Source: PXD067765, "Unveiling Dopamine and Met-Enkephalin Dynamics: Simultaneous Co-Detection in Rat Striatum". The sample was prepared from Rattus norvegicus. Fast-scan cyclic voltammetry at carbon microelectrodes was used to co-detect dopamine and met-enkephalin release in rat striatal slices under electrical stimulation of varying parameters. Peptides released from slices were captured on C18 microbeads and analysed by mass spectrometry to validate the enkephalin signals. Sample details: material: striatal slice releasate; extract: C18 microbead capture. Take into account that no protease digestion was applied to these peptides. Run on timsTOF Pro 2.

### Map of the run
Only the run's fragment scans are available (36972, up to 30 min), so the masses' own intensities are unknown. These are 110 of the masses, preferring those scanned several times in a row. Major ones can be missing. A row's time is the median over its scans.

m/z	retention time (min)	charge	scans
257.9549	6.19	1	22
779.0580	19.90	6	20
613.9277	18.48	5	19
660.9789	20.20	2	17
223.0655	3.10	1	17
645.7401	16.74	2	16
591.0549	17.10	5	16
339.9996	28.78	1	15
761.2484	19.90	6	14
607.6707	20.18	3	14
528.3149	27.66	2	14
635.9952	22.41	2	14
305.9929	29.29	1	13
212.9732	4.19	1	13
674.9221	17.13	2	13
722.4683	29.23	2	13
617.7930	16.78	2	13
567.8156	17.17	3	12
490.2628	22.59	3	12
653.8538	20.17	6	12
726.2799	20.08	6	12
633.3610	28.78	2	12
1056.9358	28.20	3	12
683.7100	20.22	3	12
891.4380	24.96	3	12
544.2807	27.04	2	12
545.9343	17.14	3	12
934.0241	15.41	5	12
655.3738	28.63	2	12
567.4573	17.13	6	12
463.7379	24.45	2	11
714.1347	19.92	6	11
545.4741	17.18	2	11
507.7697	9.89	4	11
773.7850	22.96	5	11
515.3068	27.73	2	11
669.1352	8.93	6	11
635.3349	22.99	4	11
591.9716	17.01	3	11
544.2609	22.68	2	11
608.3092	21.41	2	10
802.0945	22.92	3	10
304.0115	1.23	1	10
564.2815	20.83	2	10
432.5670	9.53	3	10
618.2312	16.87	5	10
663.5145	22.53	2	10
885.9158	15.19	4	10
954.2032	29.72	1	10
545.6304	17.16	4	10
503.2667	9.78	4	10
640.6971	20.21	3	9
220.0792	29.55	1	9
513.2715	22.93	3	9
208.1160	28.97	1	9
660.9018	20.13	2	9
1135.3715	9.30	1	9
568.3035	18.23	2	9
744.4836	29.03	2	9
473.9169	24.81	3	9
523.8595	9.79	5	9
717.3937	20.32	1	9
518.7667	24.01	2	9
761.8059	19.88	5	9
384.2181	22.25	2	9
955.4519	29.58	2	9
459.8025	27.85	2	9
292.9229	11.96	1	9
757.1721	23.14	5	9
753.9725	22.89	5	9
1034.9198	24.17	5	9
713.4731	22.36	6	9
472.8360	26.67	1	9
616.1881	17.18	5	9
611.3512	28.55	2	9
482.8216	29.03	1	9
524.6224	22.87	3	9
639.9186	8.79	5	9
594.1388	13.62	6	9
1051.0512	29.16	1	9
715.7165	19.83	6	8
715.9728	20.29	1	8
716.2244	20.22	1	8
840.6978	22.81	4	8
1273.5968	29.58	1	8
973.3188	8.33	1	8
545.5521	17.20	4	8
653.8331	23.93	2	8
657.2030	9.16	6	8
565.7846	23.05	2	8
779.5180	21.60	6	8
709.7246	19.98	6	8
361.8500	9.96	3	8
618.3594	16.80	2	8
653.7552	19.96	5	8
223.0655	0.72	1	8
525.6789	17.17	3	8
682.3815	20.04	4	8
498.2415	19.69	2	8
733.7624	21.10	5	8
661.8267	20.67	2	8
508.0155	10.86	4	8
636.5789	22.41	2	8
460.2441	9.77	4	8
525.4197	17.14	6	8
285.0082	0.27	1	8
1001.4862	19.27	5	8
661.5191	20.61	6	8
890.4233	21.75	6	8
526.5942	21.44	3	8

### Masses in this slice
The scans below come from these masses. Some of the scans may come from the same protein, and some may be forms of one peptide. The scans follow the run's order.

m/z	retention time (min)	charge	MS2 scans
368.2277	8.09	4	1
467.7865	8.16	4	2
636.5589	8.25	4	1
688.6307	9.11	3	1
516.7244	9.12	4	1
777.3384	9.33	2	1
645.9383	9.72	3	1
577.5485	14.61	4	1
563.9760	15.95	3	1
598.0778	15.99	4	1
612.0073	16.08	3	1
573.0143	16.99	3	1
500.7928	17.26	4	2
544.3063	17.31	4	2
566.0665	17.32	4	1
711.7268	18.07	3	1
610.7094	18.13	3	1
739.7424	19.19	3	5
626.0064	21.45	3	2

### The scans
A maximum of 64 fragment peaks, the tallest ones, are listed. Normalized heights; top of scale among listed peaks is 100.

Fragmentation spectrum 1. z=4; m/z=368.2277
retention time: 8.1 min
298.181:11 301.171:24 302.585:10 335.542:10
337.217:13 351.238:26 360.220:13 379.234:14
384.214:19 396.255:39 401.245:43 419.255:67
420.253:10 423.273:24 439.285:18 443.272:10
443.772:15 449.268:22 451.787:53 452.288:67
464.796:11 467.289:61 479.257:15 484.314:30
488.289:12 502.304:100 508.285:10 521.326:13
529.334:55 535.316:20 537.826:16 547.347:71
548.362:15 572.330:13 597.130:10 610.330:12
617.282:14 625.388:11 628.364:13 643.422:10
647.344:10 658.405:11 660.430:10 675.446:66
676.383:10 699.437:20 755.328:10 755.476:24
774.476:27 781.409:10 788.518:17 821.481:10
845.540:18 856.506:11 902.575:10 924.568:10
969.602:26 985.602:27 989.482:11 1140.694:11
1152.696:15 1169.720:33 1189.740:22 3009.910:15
Peak identities: [(379.234, "b4-NH3+"), (396.255, "b4+"), (401.245, "y4-H2O+"), (419.255, "y4+"), (420.253, "y4+ isotope"), (423.273, "y8++"), (443.272, "y9-NH3++"), (449.268, "b5-H2O+"), (451.787, "y9++"), (467.289, "b5+"), (502.304, "y10++"), (529.334, "y5-H2O+"), (537.826, "y11++"), (547.347, "y5+"), (658.405, "y6-NH3+"), (675.446, "y6+"), (788.518, "y7+"), (845.540, "y8+"), (902.575, "y9+"), (985.602, "y10-H2O+"), (1169.720, "y12-H2O+")]
What it could be:
* KGPLATGGIKKSGKK	confident
Protein: RCG25234 (Tma7, A6I3B4)

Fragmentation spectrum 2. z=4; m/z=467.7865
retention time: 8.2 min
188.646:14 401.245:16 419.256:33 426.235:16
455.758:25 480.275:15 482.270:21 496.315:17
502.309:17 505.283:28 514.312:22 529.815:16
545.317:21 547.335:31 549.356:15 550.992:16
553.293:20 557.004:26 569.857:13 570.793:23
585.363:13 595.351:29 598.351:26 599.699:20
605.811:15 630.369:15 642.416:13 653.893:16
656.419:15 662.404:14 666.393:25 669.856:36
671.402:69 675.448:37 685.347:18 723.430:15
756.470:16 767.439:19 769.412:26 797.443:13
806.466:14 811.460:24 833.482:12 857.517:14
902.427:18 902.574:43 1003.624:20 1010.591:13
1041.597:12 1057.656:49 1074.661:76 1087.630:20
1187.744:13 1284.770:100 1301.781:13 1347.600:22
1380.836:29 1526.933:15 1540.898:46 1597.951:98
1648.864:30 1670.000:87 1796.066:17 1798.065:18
Relative to scan 1, the neutral mass is about 398.24 Da heavier. Shared peaks include that scan's y4+, y5+, y6+, y9+ and y10++.
Peak identities: [(401.245, "y4-H2O+"), (419.256, "y4+"), (502.309, "y10++"), (547.335, "y5+"), (557.004, "y18+++"), (585.363, "y12-H2O++"), (599.699, "y19+++"), (662.404, "y14-H2O++"), (671.402, "y14++"), (675.448, "y6+"), (797.443, "b18++"), (902.574, "y9+"), (1003.624, "y10+"), (1057.656, "y11-NH3+"), (1074.661, "y11+"), (1187.744, "y12+"), (1284.770, "y13+"), (1526.933, "y16+"), (1597.951, "y17+")]
What it could be:
* AKAAGKGPLATGGIKKSGKK	confident
Protein: RCG25234 (Tma7, A6I3B4)

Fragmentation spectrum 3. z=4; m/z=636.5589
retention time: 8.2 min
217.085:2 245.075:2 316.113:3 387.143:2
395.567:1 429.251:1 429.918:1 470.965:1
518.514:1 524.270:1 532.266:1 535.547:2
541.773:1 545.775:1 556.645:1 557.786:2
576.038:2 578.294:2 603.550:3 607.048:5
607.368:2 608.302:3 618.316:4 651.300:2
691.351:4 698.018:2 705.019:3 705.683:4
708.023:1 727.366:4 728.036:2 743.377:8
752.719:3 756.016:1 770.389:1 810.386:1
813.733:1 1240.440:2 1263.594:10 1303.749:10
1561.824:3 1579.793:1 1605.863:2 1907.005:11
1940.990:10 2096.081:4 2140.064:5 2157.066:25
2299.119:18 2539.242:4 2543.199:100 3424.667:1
Peak identities: [(217.085, "a2+"), (245.075, "b2+"), (316.113, "b3+"), (387.143, "b4+"), (557.786, "y20++++"), (578.294, "y15+++"), (743.377, "y20+++"), (1240.440, "b12+"), (1303.749, "y11+"), (1940.990, "y17+"), (2140.064, "y19-NH3+"), (2157.066, "y19+"), (2299.119, "y21+"), (2543.199, "p+")]
What it could be:
* DEAASEAHQEGDTRTTKRGRART	probable
Protein: Fibrinogen alpha chain (Fga, P06399)

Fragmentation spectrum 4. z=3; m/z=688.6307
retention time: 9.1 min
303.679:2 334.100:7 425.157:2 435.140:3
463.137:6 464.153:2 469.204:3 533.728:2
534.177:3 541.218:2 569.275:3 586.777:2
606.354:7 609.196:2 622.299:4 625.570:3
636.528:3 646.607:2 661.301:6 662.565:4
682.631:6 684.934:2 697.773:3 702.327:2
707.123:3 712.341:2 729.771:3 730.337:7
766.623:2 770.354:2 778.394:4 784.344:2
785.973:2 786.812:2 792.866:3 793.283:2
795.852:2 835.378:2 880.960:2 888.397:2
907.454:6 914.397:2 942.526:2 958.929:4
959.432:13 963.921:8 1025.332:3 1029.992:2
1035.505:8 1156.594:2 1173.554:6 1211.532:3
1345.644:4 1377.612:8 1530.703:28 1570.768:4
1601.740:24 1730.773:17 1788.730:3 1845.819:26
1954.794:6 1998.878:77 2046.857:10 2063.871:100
Peak identities: [(303.679, "y5++"), (334.100, "b3+"), (463.137, "b4+"), (534.177, "b5+"), (541.218, "b6-CH4SO+"), (586.777, "y10++"), (606.354, "y5+"), (622.299, "y11++"), (682.631, "p-H2O+++"), (729.771, "b14++"), (730.337, "y13++"), (778.394, "y7+"), (792.866, "y15-NH3++"), (907.454, "y8+"), (914.397, "y17-H2O++"), (958.929, "y18++"), (1035.505, "y9+"), (1530.703, "y14+"), (1601.740, "y15+"), (1730.773, "y16+"), (1845.819, "y17+"), (2063.871, "p+")]
What it could be:
* M[Oxidation]ADEAASEAHQEGDTRTTK	confident
Protein: Fibrinogen alpha chain (Fga, P06399)

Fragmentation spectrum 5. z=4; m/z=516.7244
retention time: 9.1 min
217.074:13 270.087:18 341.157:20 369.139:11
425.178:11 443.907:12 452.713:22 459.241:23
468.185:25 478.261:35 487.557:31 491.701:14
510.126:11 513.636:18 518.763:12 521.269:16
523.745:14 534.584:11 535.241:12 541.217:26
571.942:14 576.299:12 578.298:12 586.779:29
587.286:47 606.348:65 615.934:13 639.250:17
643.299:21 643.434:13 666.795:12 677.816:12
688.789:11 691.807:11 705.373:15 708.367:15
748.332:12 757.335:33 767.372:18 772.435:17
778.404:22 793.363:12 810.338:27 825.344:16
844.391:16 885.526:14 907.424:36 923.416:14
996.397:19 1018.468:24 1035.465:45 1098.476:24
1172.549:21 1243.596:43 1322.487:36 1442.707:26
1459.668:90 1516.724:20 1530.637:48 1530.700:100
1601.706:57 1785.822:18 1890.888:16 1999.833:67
The same neutral mass as scan 4, at another charge and at about the same time. Shared peaks include scan 4's y5+, y7+, y10++, y14+ and y15+.
Peak identities: [(425.178, "internal SEAH"), (534.584, "y15+++"), (541.217, "b6-CH4SO+"), (586.779, "y10++"), (606.348, "y5+"), (615.934, "y17+++"), (677.816, "y12-H2O++"), (757.335, "y14-NH3++"), (778.404, "y7+"), (907.424, "y8+"), (923.416, "y17++"), (1018.468, "y9-NH3+"), (1035.465, "y9+"), (1172.549, "y10+"), (1243.596, "y11+"), (1459.668, "y13+"), (1530.700, "y14+"), (1601.706, "y15+")]
What it could be:
* M[Oxidation]ADEAASEAHQEGDTRTTK	confident
Protein: Fibrinogen alpha chain (Fga, P06399)

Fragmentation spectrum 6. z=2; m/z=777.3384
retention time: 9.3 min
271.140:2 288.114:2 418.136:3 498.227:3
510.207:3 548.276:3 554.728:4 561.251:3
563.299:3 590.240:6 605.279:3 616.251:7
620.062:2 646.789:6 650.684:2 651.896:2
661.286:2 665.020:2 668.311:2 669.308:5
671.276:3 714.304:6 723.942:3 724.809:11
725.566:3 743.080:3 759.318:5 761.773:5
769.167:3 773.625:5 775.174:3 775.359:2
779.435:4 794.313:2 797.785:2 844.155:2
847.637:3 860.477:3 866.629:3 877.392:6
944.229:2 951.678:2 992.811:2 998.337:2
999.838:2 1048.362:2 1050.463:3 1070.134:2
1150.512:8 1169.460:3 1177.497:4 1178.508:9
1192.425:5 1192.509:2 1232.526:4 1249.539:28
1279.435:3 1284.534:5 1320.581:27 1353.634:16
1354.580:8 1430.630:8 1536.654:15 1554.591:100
Peak identities: [(271.140, "internal AAQ"), (288.114, "y3-NH3+"), (548.276, "b5+"), (561.251, "y7+"), (616.251, "b14-H2O++"), (669.308, "y15-NH3++"), (724.809, "b16++"), (877.392, "y11+"), (1050.463, "b11+"), (1150.512, "a13+"), (1169.460, "y13+"), (1178.508, "b13+"), (1232.526, "b14-NH3+"), (1249.539, "b14+"), (1320.581, "b15+"), (1354.580, "y15+"), (1430.630, "b16-H2O+")]
What it could be:
* AQGKYEGSGDGGAAAQS	confident
Protein: Fructose-bisphosphate aldolase C (Aldoc, P09117)

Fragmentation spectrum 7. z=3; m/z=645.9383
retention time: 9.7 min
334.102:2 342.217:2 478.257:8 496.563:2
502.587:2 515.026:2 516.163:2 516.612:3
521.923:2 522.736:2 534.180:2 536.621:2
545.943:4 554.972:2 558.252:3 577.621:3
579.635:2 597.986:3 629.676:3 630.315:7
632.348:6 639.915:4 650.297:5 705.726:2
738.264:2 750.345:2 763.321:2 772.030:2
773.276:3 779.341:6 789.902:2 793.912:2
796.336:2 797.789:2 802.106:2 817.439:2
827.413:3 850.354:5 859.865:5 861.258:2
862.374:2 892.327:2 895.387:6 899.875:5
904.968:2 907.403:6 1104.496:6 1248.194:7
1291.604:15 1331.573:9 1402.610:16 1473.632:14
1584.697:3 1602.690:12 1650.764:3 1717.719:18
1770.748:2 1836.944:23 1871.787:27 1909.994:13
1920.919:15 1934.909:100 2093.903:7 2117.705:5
Against scan 5, the neutral mass is about 128.08 Da lighter. Shifted by that mass, divided by the ion's charge: that scan's y8+ to 779.341 (y7+ here), y9+ to 907.403 (y8+ here), y10++ to 522.736 (y9++ here), y13+ to 1331.573 (y12+ here), y14+ to 1402.610 (y13+ here).
Peak identities: [(334.102, "b3+"), (478.257, "y4+"), (516.163, "b5-H2O+"), (522.736, "y9++"), (534.180, "b5+"), (558.252, "y10++"), (639.915, "p-H2O+++"), (650.297, "y6+"), (779.341, "y7+"), (850.354, "y16-H2O++"), (892.327, "b9+"), (899.875, "b17-H2O++"), (907.403, "y8+"), (1331.573, "y12+"), (1402.610, "y13+"), (1473.632, "y14+"), (1584.697, "y15-H2O+"), (1602.690, "y15+"), (1717.719, "y16+"), (1770.748, "y17-H2O+")]
What it could be:
* M[Oxidation]ADEAASEAHQEGDTRTT	confident
Protein: Fibrinogen alpha chain (Fga, P06399)

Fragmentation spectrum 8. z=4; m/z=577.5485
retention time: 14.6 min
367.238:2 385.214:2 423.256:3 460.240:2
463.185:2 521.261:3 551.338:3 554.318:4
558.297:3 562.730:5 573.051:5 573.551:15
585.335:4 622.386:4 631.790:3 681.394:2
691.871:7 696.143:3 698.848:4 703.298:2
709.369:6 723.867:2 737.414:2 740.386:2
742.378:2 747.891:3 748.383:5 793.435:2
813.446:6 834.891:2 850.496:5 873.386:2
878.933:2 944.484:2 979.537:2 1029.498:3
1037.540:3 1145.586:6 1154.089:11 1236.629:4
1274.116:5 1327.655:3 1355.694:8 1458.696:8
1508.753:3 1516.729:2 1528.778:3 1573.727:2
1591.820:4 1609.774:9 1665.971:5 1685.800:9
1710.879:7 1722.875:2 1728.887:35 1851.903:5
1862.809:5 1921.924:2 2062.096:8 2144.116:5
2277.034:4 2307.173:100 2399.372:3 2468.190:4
Peak identities: [(367.238, "b3-H2O+"), (423.256, "y3+"), (551.338, "y4+"), (554.318, "y9++"), (573.051, "p-H2O++++"), (585.335, "b5+"), (622.386, "y5+"), (681.394, "b6-NH3+"), (709.369, "b18+++"), (737.414, "y6+"), (747.891, "y12++"), (748.383, "y12++ isotope"), (813.446, "b7+"), (834.891, "b14-NH3++"), (850.496, "y7+"), (878.933, "b15++"), (979.537, "y8+"), (1154.089, "p++"), (1609.774, "y13+"), (1685.800, "b14+"), (1722.875, "y14+"), (1851.903, "y15+"), (2307.173, "p+")]
What it could be:
* KKQAELDEEEKEIDAKLKY	confident
Protein: Protein bassoon (Bsn, O88778)

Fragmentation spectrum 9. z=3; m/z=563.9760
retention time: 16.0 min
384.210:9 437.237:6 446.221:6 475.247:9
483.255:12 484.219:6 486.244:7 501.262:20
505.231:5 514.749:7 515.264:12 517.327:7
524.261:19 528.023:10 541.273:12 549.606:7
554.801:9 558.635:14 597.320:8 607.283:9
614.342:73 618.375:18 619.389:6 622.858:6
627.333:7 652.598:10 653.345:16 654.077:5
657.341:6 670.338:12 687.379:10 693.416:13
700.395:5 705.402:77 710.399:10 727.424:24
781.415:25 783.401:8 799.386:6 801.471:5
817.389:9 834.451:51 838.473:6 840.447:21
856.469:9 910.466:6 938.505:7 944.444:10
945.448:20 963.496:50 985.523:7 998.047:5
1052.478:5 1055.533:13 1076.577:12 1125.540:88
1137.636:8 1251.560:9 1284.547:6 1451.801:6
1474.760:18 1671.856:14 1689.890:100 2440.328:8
Peak identities: [(446.221, "internal STEK"), (483.255, "b5-H2O+"), (501.262, "b5+"), (517.327, "y4+"), (597.320, "b6-NH3+"), (614.342, "b6+"), (618.375, "y5+"), (619.389, "y5+ isotope"), (687.379, "y6-H2O+"), (705.402, "y6+"), (710.399, "b7-NH3+"), (727.424, "b7+"), (781.415, "y14++"), (834.451, "y7+"), (838.473, "b8-H2O+"), (856.469, "b8+"), (963.496, "y8+"), (985.523, "b9+"), (1055.533, "b10-NH3+"), (1076.577, "y9+"), (1474.760, "y13+"), (1689.890, "p+")]
What it could be:
* KSVDAILEESTEKLK	confident
Protein: Ubiquitin carboxyl-terminal hydrolase 47 (Usp47, A0A8I6A571)

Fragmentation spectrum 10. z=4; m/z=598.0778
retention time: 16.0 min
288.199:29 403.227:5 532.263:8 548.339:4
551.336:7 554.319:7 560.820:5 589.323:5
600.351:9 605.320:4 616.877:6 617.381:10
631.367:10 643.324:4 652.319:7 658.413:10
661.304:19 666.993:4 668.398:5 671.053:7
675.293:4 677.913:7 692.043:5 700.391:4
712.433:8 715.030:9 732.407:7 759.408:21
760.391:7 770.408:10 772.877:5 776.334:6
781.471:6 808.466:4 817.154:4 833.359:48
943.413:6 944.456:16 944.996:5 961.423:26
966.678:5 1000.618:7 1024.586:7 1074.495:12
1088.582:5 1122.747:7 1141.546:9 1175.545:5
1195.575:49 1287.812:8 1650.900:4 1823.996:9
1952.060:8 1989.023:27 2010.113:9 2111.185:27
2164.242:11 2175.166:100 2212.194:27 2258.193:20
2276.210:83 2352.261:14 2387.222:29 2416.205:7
Peak identities: [(288.199, "y2+"), (403.227, "y3+"), (532.263, "y4+"), (652.319, "y11++"), (658.413, "b11++"), (661.304, "y5+"), (692.043, "y17+++"), (759.408, "y19+++"), (776.334, "y6+"), (833.359, "y7+"), (943.413, "y8-H2O+"), (961.423, "y8+"), (1074.495, "y9+"), (1175.545, "y10+"), (2010.113, "y17-CH4SO+"), (2111.185, "y18-CH4SO+"), (2175.166, "y18+"), (2212.194, "y19-CH4SO+"), (2258.193, "y19-H2O+"), (2276.210, "y19+")]
What it could be:
* LTTM[Oxidation]LLRIKKTIQGDEEDLR	confident
Protein: Alpha-soluble NSF attachment protein (Napa, P54921)

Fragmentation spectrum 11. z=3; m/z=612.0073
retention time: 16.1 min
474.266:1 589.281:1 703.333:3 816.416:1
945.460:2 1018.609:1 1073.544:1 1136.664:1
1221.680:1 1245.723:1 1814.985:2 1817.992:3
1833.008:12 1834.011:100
Peak identities: [(474.266, "y4+"), (589.281, "y5+"), (703.333, "y6+"), (816.416, "y7+"), (945.460, "y8+"), (1018.609, "b8+"), (1073.544, "y9+"), (1245.723, "b10+"), (1834.011, "p+")]
What it could be:
* [Acetyl]-ALKRIHKELNDLARD	probable
Protein: Ubiquitin-conjugating enzyme E2 D2 (Ube2d2, P62839)

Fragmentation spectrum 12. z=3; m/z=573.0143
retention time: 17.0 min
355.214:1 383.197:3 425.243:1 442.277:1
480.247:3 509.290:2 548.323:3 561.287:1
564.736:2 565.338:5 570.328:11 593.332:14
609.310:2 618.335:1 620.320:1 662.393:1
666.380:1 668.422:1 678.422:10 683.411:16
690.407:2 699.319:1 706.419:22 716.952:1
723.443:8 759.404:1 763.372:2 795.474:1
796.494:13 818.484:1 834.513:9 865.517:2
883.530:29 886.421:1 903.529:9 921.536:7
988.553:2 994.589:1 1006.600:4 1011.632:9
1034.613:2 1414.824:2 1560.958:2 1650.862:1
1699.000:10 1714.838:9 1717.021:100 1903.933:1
Peak identities: [(355.214, "a3+"), (383.197, "b3+"), (425.243, "y4-NH3+"), (442.277, "y4+"), (480.247, "b4+"), (509.290, "b9-NH3++"), (565.338, "b10-H2O++"), (570.328, "y5+"), (593.332, "b5+"), (666.380, "y6-NH3+"), (678.422, "a6+"), (683.411, "y6+"), (706.419, "b6+"), (723.443, "y13-H2O++"), (796.494, "y7+"), (834.513, "b7+"), (865.517, "y8-H2O+"), (883.530, "y8+"), (903.529, "b8-H2O+"), (921.536, "b8+"), (994.589, "y9-NH3+"), (1011.632, "y9+"), (1034.613, "b9+"), (1414.824, "b12-NH3+"), (1560.958, "y14+"), (1717.021, "p+")]
What it could be:
* RPEPLLKSIIQRPLG	confident
Protein: Disks large-associated protein 2 (Dlgap2, P97837)

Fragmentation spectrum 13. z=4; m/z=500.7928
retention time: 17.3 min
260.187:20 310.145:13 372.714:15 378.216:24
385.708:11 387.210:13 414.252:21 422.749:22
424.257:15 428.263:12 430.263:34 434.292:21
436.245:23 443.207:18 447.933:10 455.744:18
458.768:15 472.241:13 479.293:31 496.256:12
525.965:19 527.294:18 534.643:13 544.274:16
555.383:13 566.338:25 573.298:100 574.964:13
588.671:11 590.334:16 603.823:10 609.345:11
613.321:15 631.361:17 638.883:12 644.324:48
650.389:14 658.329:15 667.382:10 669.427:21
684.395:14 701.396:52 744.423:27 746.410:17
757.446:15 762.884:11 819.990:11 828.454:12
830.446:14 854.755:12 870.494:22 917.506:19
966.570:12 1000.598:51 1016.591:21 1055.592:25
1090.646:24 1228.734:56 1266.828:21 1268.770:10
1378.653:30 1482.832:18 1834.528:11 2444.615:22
Peak identities: [(260.187, "y2+"), (436.245, "b8++"), (443.207, "internal AEEL"), (472.241, "internal RSID"), (573.298, "b5+"), (631.361, "y5+"), (650.389, "y12++"), (667.382, "p+++"), (684.395, "y6-H2O+"), (701.396, "b6+"), (819.990, "y15-NH3++"), (917.506, "y8+"), (966.570, "b9-H2O+"), (1016.591, "y9+"), (1228.734, "y11+")]
What it could be:
* TRSIDKAVLVSKAEELLK	probable
Protein: Disks large-associated protein 2 (Dlgap2, P97837)

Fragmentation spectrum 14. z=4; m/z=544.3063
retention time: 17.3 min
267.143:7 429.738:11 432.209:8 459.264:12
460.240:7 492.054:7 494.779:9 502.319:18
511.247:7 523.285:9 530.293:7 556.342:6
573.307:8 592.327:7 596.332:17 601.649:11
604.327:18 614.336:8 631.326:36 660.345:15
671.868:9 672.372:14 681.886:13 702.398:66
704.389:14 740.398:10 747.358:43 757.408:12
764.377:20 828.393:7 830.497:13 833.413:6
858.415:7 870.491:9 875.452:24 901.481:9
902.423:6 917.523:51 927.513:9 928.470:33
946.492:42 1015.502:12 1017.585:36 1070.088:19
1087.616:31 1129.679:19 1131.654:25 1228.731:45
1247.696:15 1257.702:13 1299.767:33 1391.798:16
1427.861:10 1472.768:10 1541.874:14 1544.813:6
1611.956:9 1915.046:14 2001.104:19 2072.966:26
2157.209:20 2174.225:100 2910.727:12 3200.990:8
Relative to scan 13, the neutral mass is about 174.05 Da heavier. Recurring here: that scan's y8+ and y11+. Moved by the same mass, divided by the ion's charge: that scan's b5+ to 747.358 (b7+ here), b6+ to 875.452 (b8+ here), b8++ to 523.285 (b10++ here).
Peak identities: [(432.209, "b4+"), (459.264, "y8++"), (502.319, "y4+"), (523.285, "b10++"), (556.342, "y10-H2O++"), (614.336, "b6-H2O+"), (702.398, "y6+"), (747.358, "b7+"), (830.497, "y7+"), (858.415, "b8-NH3+"), (875.452, "b8+"), (901.481, "b17++"), (917.523, "y8+"), (928.470, "b9-H2O+"), (946.492, "b9+"), (1087.616, "p++"), (1129.679, "y10+"), (1228.731, "y11+"), (1257.702, "b12+"), (1299.767, "y12+"), (1427.861, "y13+"), (1915.046, "b18+"), (2174.225, "p+")]
What it could be:
* SSTRSIDKAVLVSKAEELLK	confident
Protein: Disks large-associated protein 2 (Dlgap2, P97837)

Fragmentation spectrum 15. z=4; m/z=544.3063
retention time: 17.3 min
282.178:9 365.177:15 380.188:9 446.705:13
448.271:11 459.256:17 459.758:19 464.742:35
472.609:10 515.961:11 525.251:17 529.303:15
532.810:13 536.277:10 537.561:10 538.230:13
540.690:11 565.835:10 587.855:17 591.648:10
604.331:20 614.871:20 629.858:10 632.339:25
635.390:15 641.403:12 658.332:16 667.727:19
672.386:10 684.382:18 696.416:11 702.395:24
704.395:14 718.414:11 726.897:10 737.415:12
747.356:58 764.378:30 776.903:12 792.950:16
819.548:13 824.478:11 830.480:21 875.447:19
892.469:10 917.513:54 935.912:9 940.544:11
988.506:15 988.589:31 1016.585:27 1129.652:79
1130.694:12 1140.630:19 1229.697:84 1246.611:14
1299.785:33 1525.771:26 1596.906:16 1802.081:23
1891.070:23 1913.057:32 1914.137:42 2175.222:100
Same precursor as scan 14 and at about the same time. Shared peaks include scan 14's b7+, b8+, y6+, y7+, y8+, y8++ and y12+.
Peak identities: [(365.177, "b7-H2O++"), (459.256, "y8++"), (459.758, "y8++ isotope"), (464.742, "b9-H2O++"), (604.331, "a6+"), (614.871, "y11++"), (632.339, "b6+"), (641.403, "y12-H2O++"), (684.382, "y6-H2O+"), (696.416, "y19+++"), (702.395, "y6+"), (747.356, "b7+"), (830.480, "y7+"), (875.447, "b8+"), (892.469, "b17-H2O++"), (917.513, "y8+"), (1016.585, "y9+"), (1129.652, "y10+"), (1140.630, "b11-H2O+"), (1299.785, "y12+")]
What it could be:
* SSTRSIDKAVLVSKAEELLK	confident
Protein: Disks large-associated protein 2 (Dlgap2, P97837)

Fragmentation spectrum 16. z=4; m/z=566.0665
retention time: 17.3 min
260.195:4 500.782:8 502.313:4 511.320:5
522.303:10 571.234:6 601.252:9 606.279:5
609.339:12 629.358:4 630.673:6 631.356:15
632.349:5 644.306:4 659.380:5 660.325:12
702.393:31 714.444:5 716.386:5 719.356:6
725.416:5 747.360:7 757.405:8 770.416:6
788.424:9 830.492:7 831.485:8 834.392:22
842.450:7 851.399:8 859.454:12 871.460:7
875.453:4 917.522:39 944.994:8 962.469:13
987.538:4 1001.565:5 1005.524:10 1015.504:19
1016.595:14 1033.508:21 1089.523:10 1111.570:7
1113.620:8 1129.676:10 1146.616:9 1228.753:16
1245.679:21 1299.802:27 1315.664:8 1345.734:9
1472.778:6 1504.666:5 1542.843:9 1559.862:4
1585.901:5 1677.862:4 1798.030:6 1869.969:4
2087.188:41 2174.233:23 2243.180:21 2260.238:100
Compared with scan 14, this peptide measures about 87.04 Da heavier. Shared peaks include scan 14's y4+, y6+, y7+, y8+, y10+ and y11+. Shifted by that mass, divided by the ion's charge: that scan's b7+ to 834.392 (b8+ here), b17++ to 944.994 (b18++ here).
Peak identities: [(260.195, "y2+"), (502.313, "y4+"), (606.279, "b6+"), (631.356, "y5+"), (632.349, "y5+ isotope"), (702.393, "y6+"), (714.444, "y13++"), (716.386, "b14++"), (719.356, "b7+"), (725.416, "y20+++"), (830.492, "y7+"), (834.392, "b8+"), (871.460, "b17-H2O++"), (917.522, "y8+"), (944.994, "b18++"), (962.469, "b9+"), (1001.565, "b19++"), (1005.524, "a10+"), (1015.504, "b10-H2O+"), (1016.595, "y9+"), (1033.508, "b10+"), (1129.676, "y10+"), (1228.753, "y11+"), (1245.679, "b12+"), (1299.802, "y12+"), (1542.843, "b15-NH3+"), (1559.862, "b15+"), (2087.188, "y19+"), (2174.233, "y20+")]
What it could be:
* SSSTRSIDKAVLVSKAEELLK	confident
Protein: Disks large-associated protein 2 (Dlgap2, P97837)

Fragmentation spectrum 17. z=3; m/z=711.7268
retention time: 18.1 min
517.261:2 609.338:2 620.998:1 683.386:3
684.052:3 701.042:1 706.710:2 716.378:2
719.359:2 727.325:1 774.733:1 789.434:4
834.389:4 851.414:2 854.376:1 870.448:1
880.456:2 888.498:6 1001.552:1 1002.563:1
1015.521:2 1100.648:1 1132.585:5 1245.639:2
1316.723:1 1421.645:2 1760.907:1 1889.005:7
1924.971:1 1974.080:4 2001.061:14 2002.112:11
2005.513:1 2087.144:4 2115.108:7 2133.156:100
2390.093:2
Compared with scan 16, this peptide measures about 128.08 Da lighter. Recurring here: scan 16's b7+, b8+ and b14++. Shifted by that mass: scan 16's y8+ to 789.434 (y7+ here), y9+ to 888.498 (y8+ here).
Peak identities: [(517.261, "b10++"), (716.378, "b14++"), (719.359, "b7+"), (789.434, "y7+"), (834.389, "b8+"), (880.456, "b17++"), (888.498, "y8+"), (1001.552, "y9+"), (1002.563, "y9+ isotope"), (1015.521, "b10-H2O+"), (1100.648, "y10+"), (1132.585, "b11+"), (1245.639, "b12+"), (1889.005, "b18+"), (1974.080, "a19+"), (2002.112, "b19+"), (2133.156, "p+")]
What it could be:
* SSSTRSIDKAVLVSKAEELL	confident
Protein: Disks large-associated protein 2 (Dlgap2, P97837)

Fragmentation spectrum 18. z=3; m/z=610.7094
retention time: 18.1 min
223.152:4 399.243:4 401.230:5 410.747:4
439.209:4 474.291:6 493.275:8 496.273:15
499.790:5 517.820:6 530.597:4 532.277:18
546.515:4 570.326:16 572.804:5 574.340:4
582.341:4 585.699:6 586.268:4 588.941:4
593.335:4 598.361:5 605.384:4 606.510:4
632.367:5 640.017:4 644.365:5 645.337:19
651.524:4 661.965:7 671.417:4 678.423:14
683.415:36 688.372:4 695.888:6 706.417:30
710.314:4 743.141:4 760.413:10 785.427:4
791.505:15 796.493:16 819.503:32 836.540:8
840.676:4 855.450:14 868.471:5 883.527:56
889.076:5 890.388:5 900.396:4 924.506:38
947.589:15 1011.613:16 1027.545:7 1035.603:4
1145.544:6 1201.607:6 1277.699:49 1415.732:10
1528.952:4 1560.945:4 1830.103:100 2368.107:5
Compared with scan 12, this peptide measures about 113.09 Da heavier. Recurring here: that scan's y5+, y6+, y7+, y8+, y9+ and y14+. Moved by the same mass: scan 12's b3+ to 496.273 (b4+ here), b4+ to 593.335 (b5+ here), b5+ to 706.417 (b6+ here), b6+ to 819.503 (b7+ here), b7+ to 947.589 (b8+ here).
Peak identities: [(474.291, "b8++"), (496.273, "b4+"), (517.820, "b9++"), (570.326, "y5+"), (574.340, "b10++"), (593.335, "b5+"), (678.423, "a6+"), (683.415, "y6+"), (706.417, "b6+"), (791.505, "a7+"), (796.493, "y7+"), (819.503, "b7+"), (883.527, "y8+"), (947.589, "b8+"), (1011.613, "y9+"), (1560.945, "y14+"), (1830.103, "p+")]
What it could be:
* LRPEPLLKSIIQRPLG	confident
Protein: Disks large-associated protein 2 (Dlgap2, P97837)

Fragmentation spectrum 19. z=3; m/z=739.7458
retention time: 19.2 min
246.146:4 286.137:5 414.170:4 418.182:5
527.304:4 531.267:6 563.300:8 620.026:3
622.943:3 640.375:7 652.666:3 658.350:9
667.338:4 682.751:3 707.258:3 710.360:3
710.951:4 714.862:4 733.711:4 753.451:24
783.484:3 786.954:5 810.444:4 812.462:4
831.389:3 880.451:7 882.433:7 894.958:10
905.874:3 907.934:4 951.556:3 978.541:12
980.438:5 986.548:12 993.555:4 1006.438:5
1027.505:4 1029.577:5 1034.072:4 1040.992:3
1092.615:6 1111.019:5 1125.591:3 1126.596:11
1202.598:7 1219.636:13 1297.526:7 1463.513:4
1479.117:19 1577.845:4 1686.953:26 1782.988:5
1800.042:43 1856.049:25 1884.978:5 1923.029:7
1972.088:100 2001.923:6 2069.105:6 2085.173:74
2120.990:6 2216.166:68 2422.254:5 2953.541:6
Peak identities: [(246.146, "y2+"), (286.137, "internal IGD"), (418.182, "y4+"), (531.267, "y5+"), (563.300, "y10++"), (640.375, "b6+"), (753.451, "b7+"), (786.954, "b14++"), (986.548, "b18++"), (1034.072, "b19-H2O++"), (1092.615, "b10+"), (1125.591, "y10+"), (1577.845, "y14+"), (1686.953, "b15+"), (1782.988, "b16-NH3+"), (1800.042, "b16+"), (1972.088, "b18+"), (2085.173, "b19+")]
What it could be:
* AVKNINLPEIPRNINIGDLN	probable
Protein: Adaptor related protein complex 3 subunit sigma 2 (Ap3s2, A0A0G2K302)

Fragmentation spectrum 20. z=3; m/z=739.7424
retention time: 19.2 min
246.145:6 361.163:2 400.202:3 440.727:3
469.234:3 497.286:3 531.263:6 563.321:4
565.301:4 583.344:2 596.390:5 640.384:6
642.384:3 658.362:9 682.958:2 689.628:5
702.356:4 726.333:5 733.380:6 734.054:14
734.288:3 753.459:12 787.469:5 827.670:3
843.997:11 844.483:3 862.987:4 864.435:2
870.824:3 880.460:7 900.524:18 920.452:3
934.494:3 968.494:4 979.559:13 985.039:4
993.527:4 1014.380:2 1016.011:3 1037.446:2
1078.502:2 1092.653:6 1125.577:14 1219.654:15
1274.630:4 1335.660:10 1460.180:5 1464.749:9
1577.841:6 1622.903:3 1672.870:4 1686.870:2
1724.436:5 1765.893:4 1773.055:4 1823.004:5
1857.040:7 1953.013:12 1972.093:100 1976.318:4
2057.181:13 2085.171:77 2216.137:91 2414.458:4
The same precursor as scan 19 and at about the same time. Shared peaks include scan 19's b6+, b7+, b18+, b19+, y2+, y5+, y10+ and y14+.
Peak identities: [(246.145, "y2+"), (361.163, "y3+"), (531.263, "y5+"), (563.321, "y10++"), (640.384, "b6+"), (734.054, "p-NH3+++"), (753.459, "b7+"), (843.997, "b15++"), (900.524, "b16++"), (979.559, "b9+"), (1092.653, "b10+"), (1125.577, "y10+"), (1464.749, "y13+"), (1577.841, "y14+"), (1857.040, "b17+"), (1972.093, "b18+"), (2057.181, "a19+"), (2085.171, "b19+")]
What it could be:
* AVKNINLPEIPRNINIGDLN	probable
Protein: Adaptor related protein complex 3 subunit sigma 2 (Ap3s2, A0A0G2K302)

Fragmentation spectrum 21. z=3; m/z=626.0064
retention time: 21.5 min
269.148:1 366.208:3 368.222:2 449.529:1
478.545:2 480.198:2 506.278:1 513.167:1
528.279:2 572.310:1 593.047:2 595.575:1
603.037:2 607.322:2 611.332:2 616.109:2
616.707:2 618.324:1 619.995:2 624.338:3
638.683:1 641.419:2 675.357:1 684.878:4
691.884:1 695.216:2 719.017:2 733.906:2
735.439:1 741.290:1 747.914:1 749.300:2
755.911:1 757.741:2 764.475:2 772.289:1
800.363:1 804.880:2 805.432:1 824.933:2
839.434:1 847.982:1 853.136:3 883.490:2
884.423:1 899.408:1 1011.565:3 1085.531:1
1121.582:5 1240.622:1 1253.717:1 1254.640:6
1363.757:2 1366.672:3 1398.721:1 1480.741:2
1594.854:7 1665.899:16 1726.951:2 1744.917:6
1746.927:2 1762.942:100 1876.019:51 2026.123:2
Peak identities: [(366.208, "y3+"), (368.222, "y6++"), (506.278, "y8++"), (619.995, "p-H2O+++"), (624.338, "internal PANLLD"), (675.357, "y11-H2O++"), (735.439, "y6+"), (755.911, "b13++"), (824.933, "y14-NH3++"), (1011.565, "y8+"), (1121.582, "y9-H2O+"), (1254.640, "y10+"), (1594.854, "y13+"), (1665.899, "y14+"), (1744.917, "y15-H2O+"), (1762.942, "y15+"), (1876.019, "p+")]
What it could be:
* IPANLLDQFEKQLPLH	probable
Protein: Disks large-associated protein 2 (Dlgap2, P97837) (or a close relative)

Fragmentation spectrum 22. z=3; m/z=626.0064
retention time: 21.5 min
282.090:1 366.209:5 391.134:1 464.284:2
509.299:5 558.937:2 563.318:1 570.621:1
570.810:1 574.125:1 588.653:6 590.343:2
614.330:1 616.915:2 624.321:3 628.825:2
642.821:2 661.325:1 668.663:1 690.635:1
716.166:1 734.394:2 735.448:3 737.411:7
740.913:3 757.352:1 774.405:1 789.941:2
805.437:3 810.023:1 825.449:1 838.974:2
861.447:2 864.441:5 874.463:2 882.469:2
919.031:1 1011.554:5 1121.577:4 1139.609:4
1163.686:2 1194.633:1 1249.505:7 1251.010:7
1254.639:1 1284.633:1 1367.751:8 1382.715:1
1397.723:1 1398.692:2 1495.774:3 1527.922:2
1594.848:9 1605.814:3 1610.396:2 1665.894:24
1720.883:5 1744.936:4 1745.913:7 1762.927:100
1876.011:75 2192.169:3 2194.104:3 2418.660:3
Same precursor as scan 21 and at about the same time. Shared peaks include that scan's y3+, y6+, y8+, y10+, y13+, y14+ and y15+.
Peak identities: [(366.209, "y3+"), (509.299, "b5+"), (624.321, "internal PANLLD"), (735.448, "y6+"), (737.411, "b7+"), (740.913, "y12++"), (1011.554, "y8+"), (1121.577, "y9-H2O+"), (1139.609, "y9+"), (1254.639, "y10+"), (1367.751, "y11+"), (1397.723, "b12+"), (1594.848, "y13+"), (1665.894, "y14+"), (1744.936, "y15-H2O+"), (1745.913, "y15-NH3+"), (1762.927, "y15+"), (1876.011, "p+")]
What it could be:
* IPANLLDQFEKQLPLH	confident
Protein: Disks large-associated protein 2 (Dlgap2, P97837) (or a close relative)

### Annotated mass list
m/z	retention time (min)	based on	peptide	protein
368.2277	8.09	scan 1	KGPLATGGIKKSGKK	Tma7
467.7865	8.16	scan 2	AKAAGKGPLATGGIKKSGKK	Tma7
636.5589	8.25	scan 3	DEAASEAHQEGDTRTTKRGRART	Fga
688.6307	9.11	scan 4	M[Oxidation]ADEAASEAHQEGDTRTTK	Fga
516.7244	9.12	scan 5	M[Oxidation]ADEAASEAHQEGDTRTTK	Fga
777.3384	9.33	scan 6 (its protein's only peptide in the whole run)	AQGKYEGSGDGGAAAQS	Aldoc (rests on one peptide)
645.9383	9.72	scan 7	M[Oxidation]ADEAASEAHQEGDTRTT	Fga
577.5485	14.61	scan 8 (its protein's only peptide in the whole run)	KKQAELDEEEKEIDAKLKY	Bsn (rests on one peptide)
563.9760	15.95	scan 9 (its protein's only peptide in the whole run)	KSVDAILEESTEKLK	Usp47 (rests on one peptide)
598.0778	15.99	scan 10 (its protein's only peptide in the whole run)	LTTM[Oxidation]LLRIKKTIQGDEEDLR	Napa (rests on one peptide)
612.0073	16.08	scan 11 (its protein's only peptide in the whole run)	[Acetyl]-ALKRIHKELNDLARD	Ube2d2 (rests on one peptide)
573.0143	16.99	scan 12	RPEPLLKSIIQRPLG	Dlgap2
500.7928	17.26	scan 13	TRSIDKAVLVSKAEELLK	Dlgap2
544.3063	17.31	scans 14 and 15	SSTRSIDKAVLVSKAEELLK	Dlgap2
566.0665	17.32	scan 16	SSSTRSIDKAVLVSKAEELLK	Dlgap2
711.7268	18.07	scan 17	SSSTRSIDKAVLVSKAEELL	Dlgap2
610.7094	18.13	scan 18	LRPEPLLKSIIQRPLG	Dlgap2
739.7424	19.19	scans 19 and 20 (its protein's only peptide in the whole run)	AVKNINLPEIPRNINIGDLN	Ap3s2 (rests on one peptide)
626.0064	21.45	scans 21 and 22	IPANLLDQFEKQLPLH	Dlgap2 (or a close relative)

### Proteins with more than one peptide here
- Scans 1 and 2: 2 peptides of RCG25234 (Tma7, A6I3B4). These scans cover residues 45-64 of its 64 residues.
- Scans 3, 4, 5 and 7: 3 peptides of Fibrinogen alpha chain (Fga, P06399). These scans cover residues 520-544 of its 782 residues.
- Scans 12, 13, 14, 15, 16, 17, 18, 21 and 22: 7 peptides of Disks large-associated protein 2 (Dlgap2, P97837). These scans cover residues 191-206, 465-480 and 695-715 of its 1059 residues. 1 of the peptides could also come from a close relative.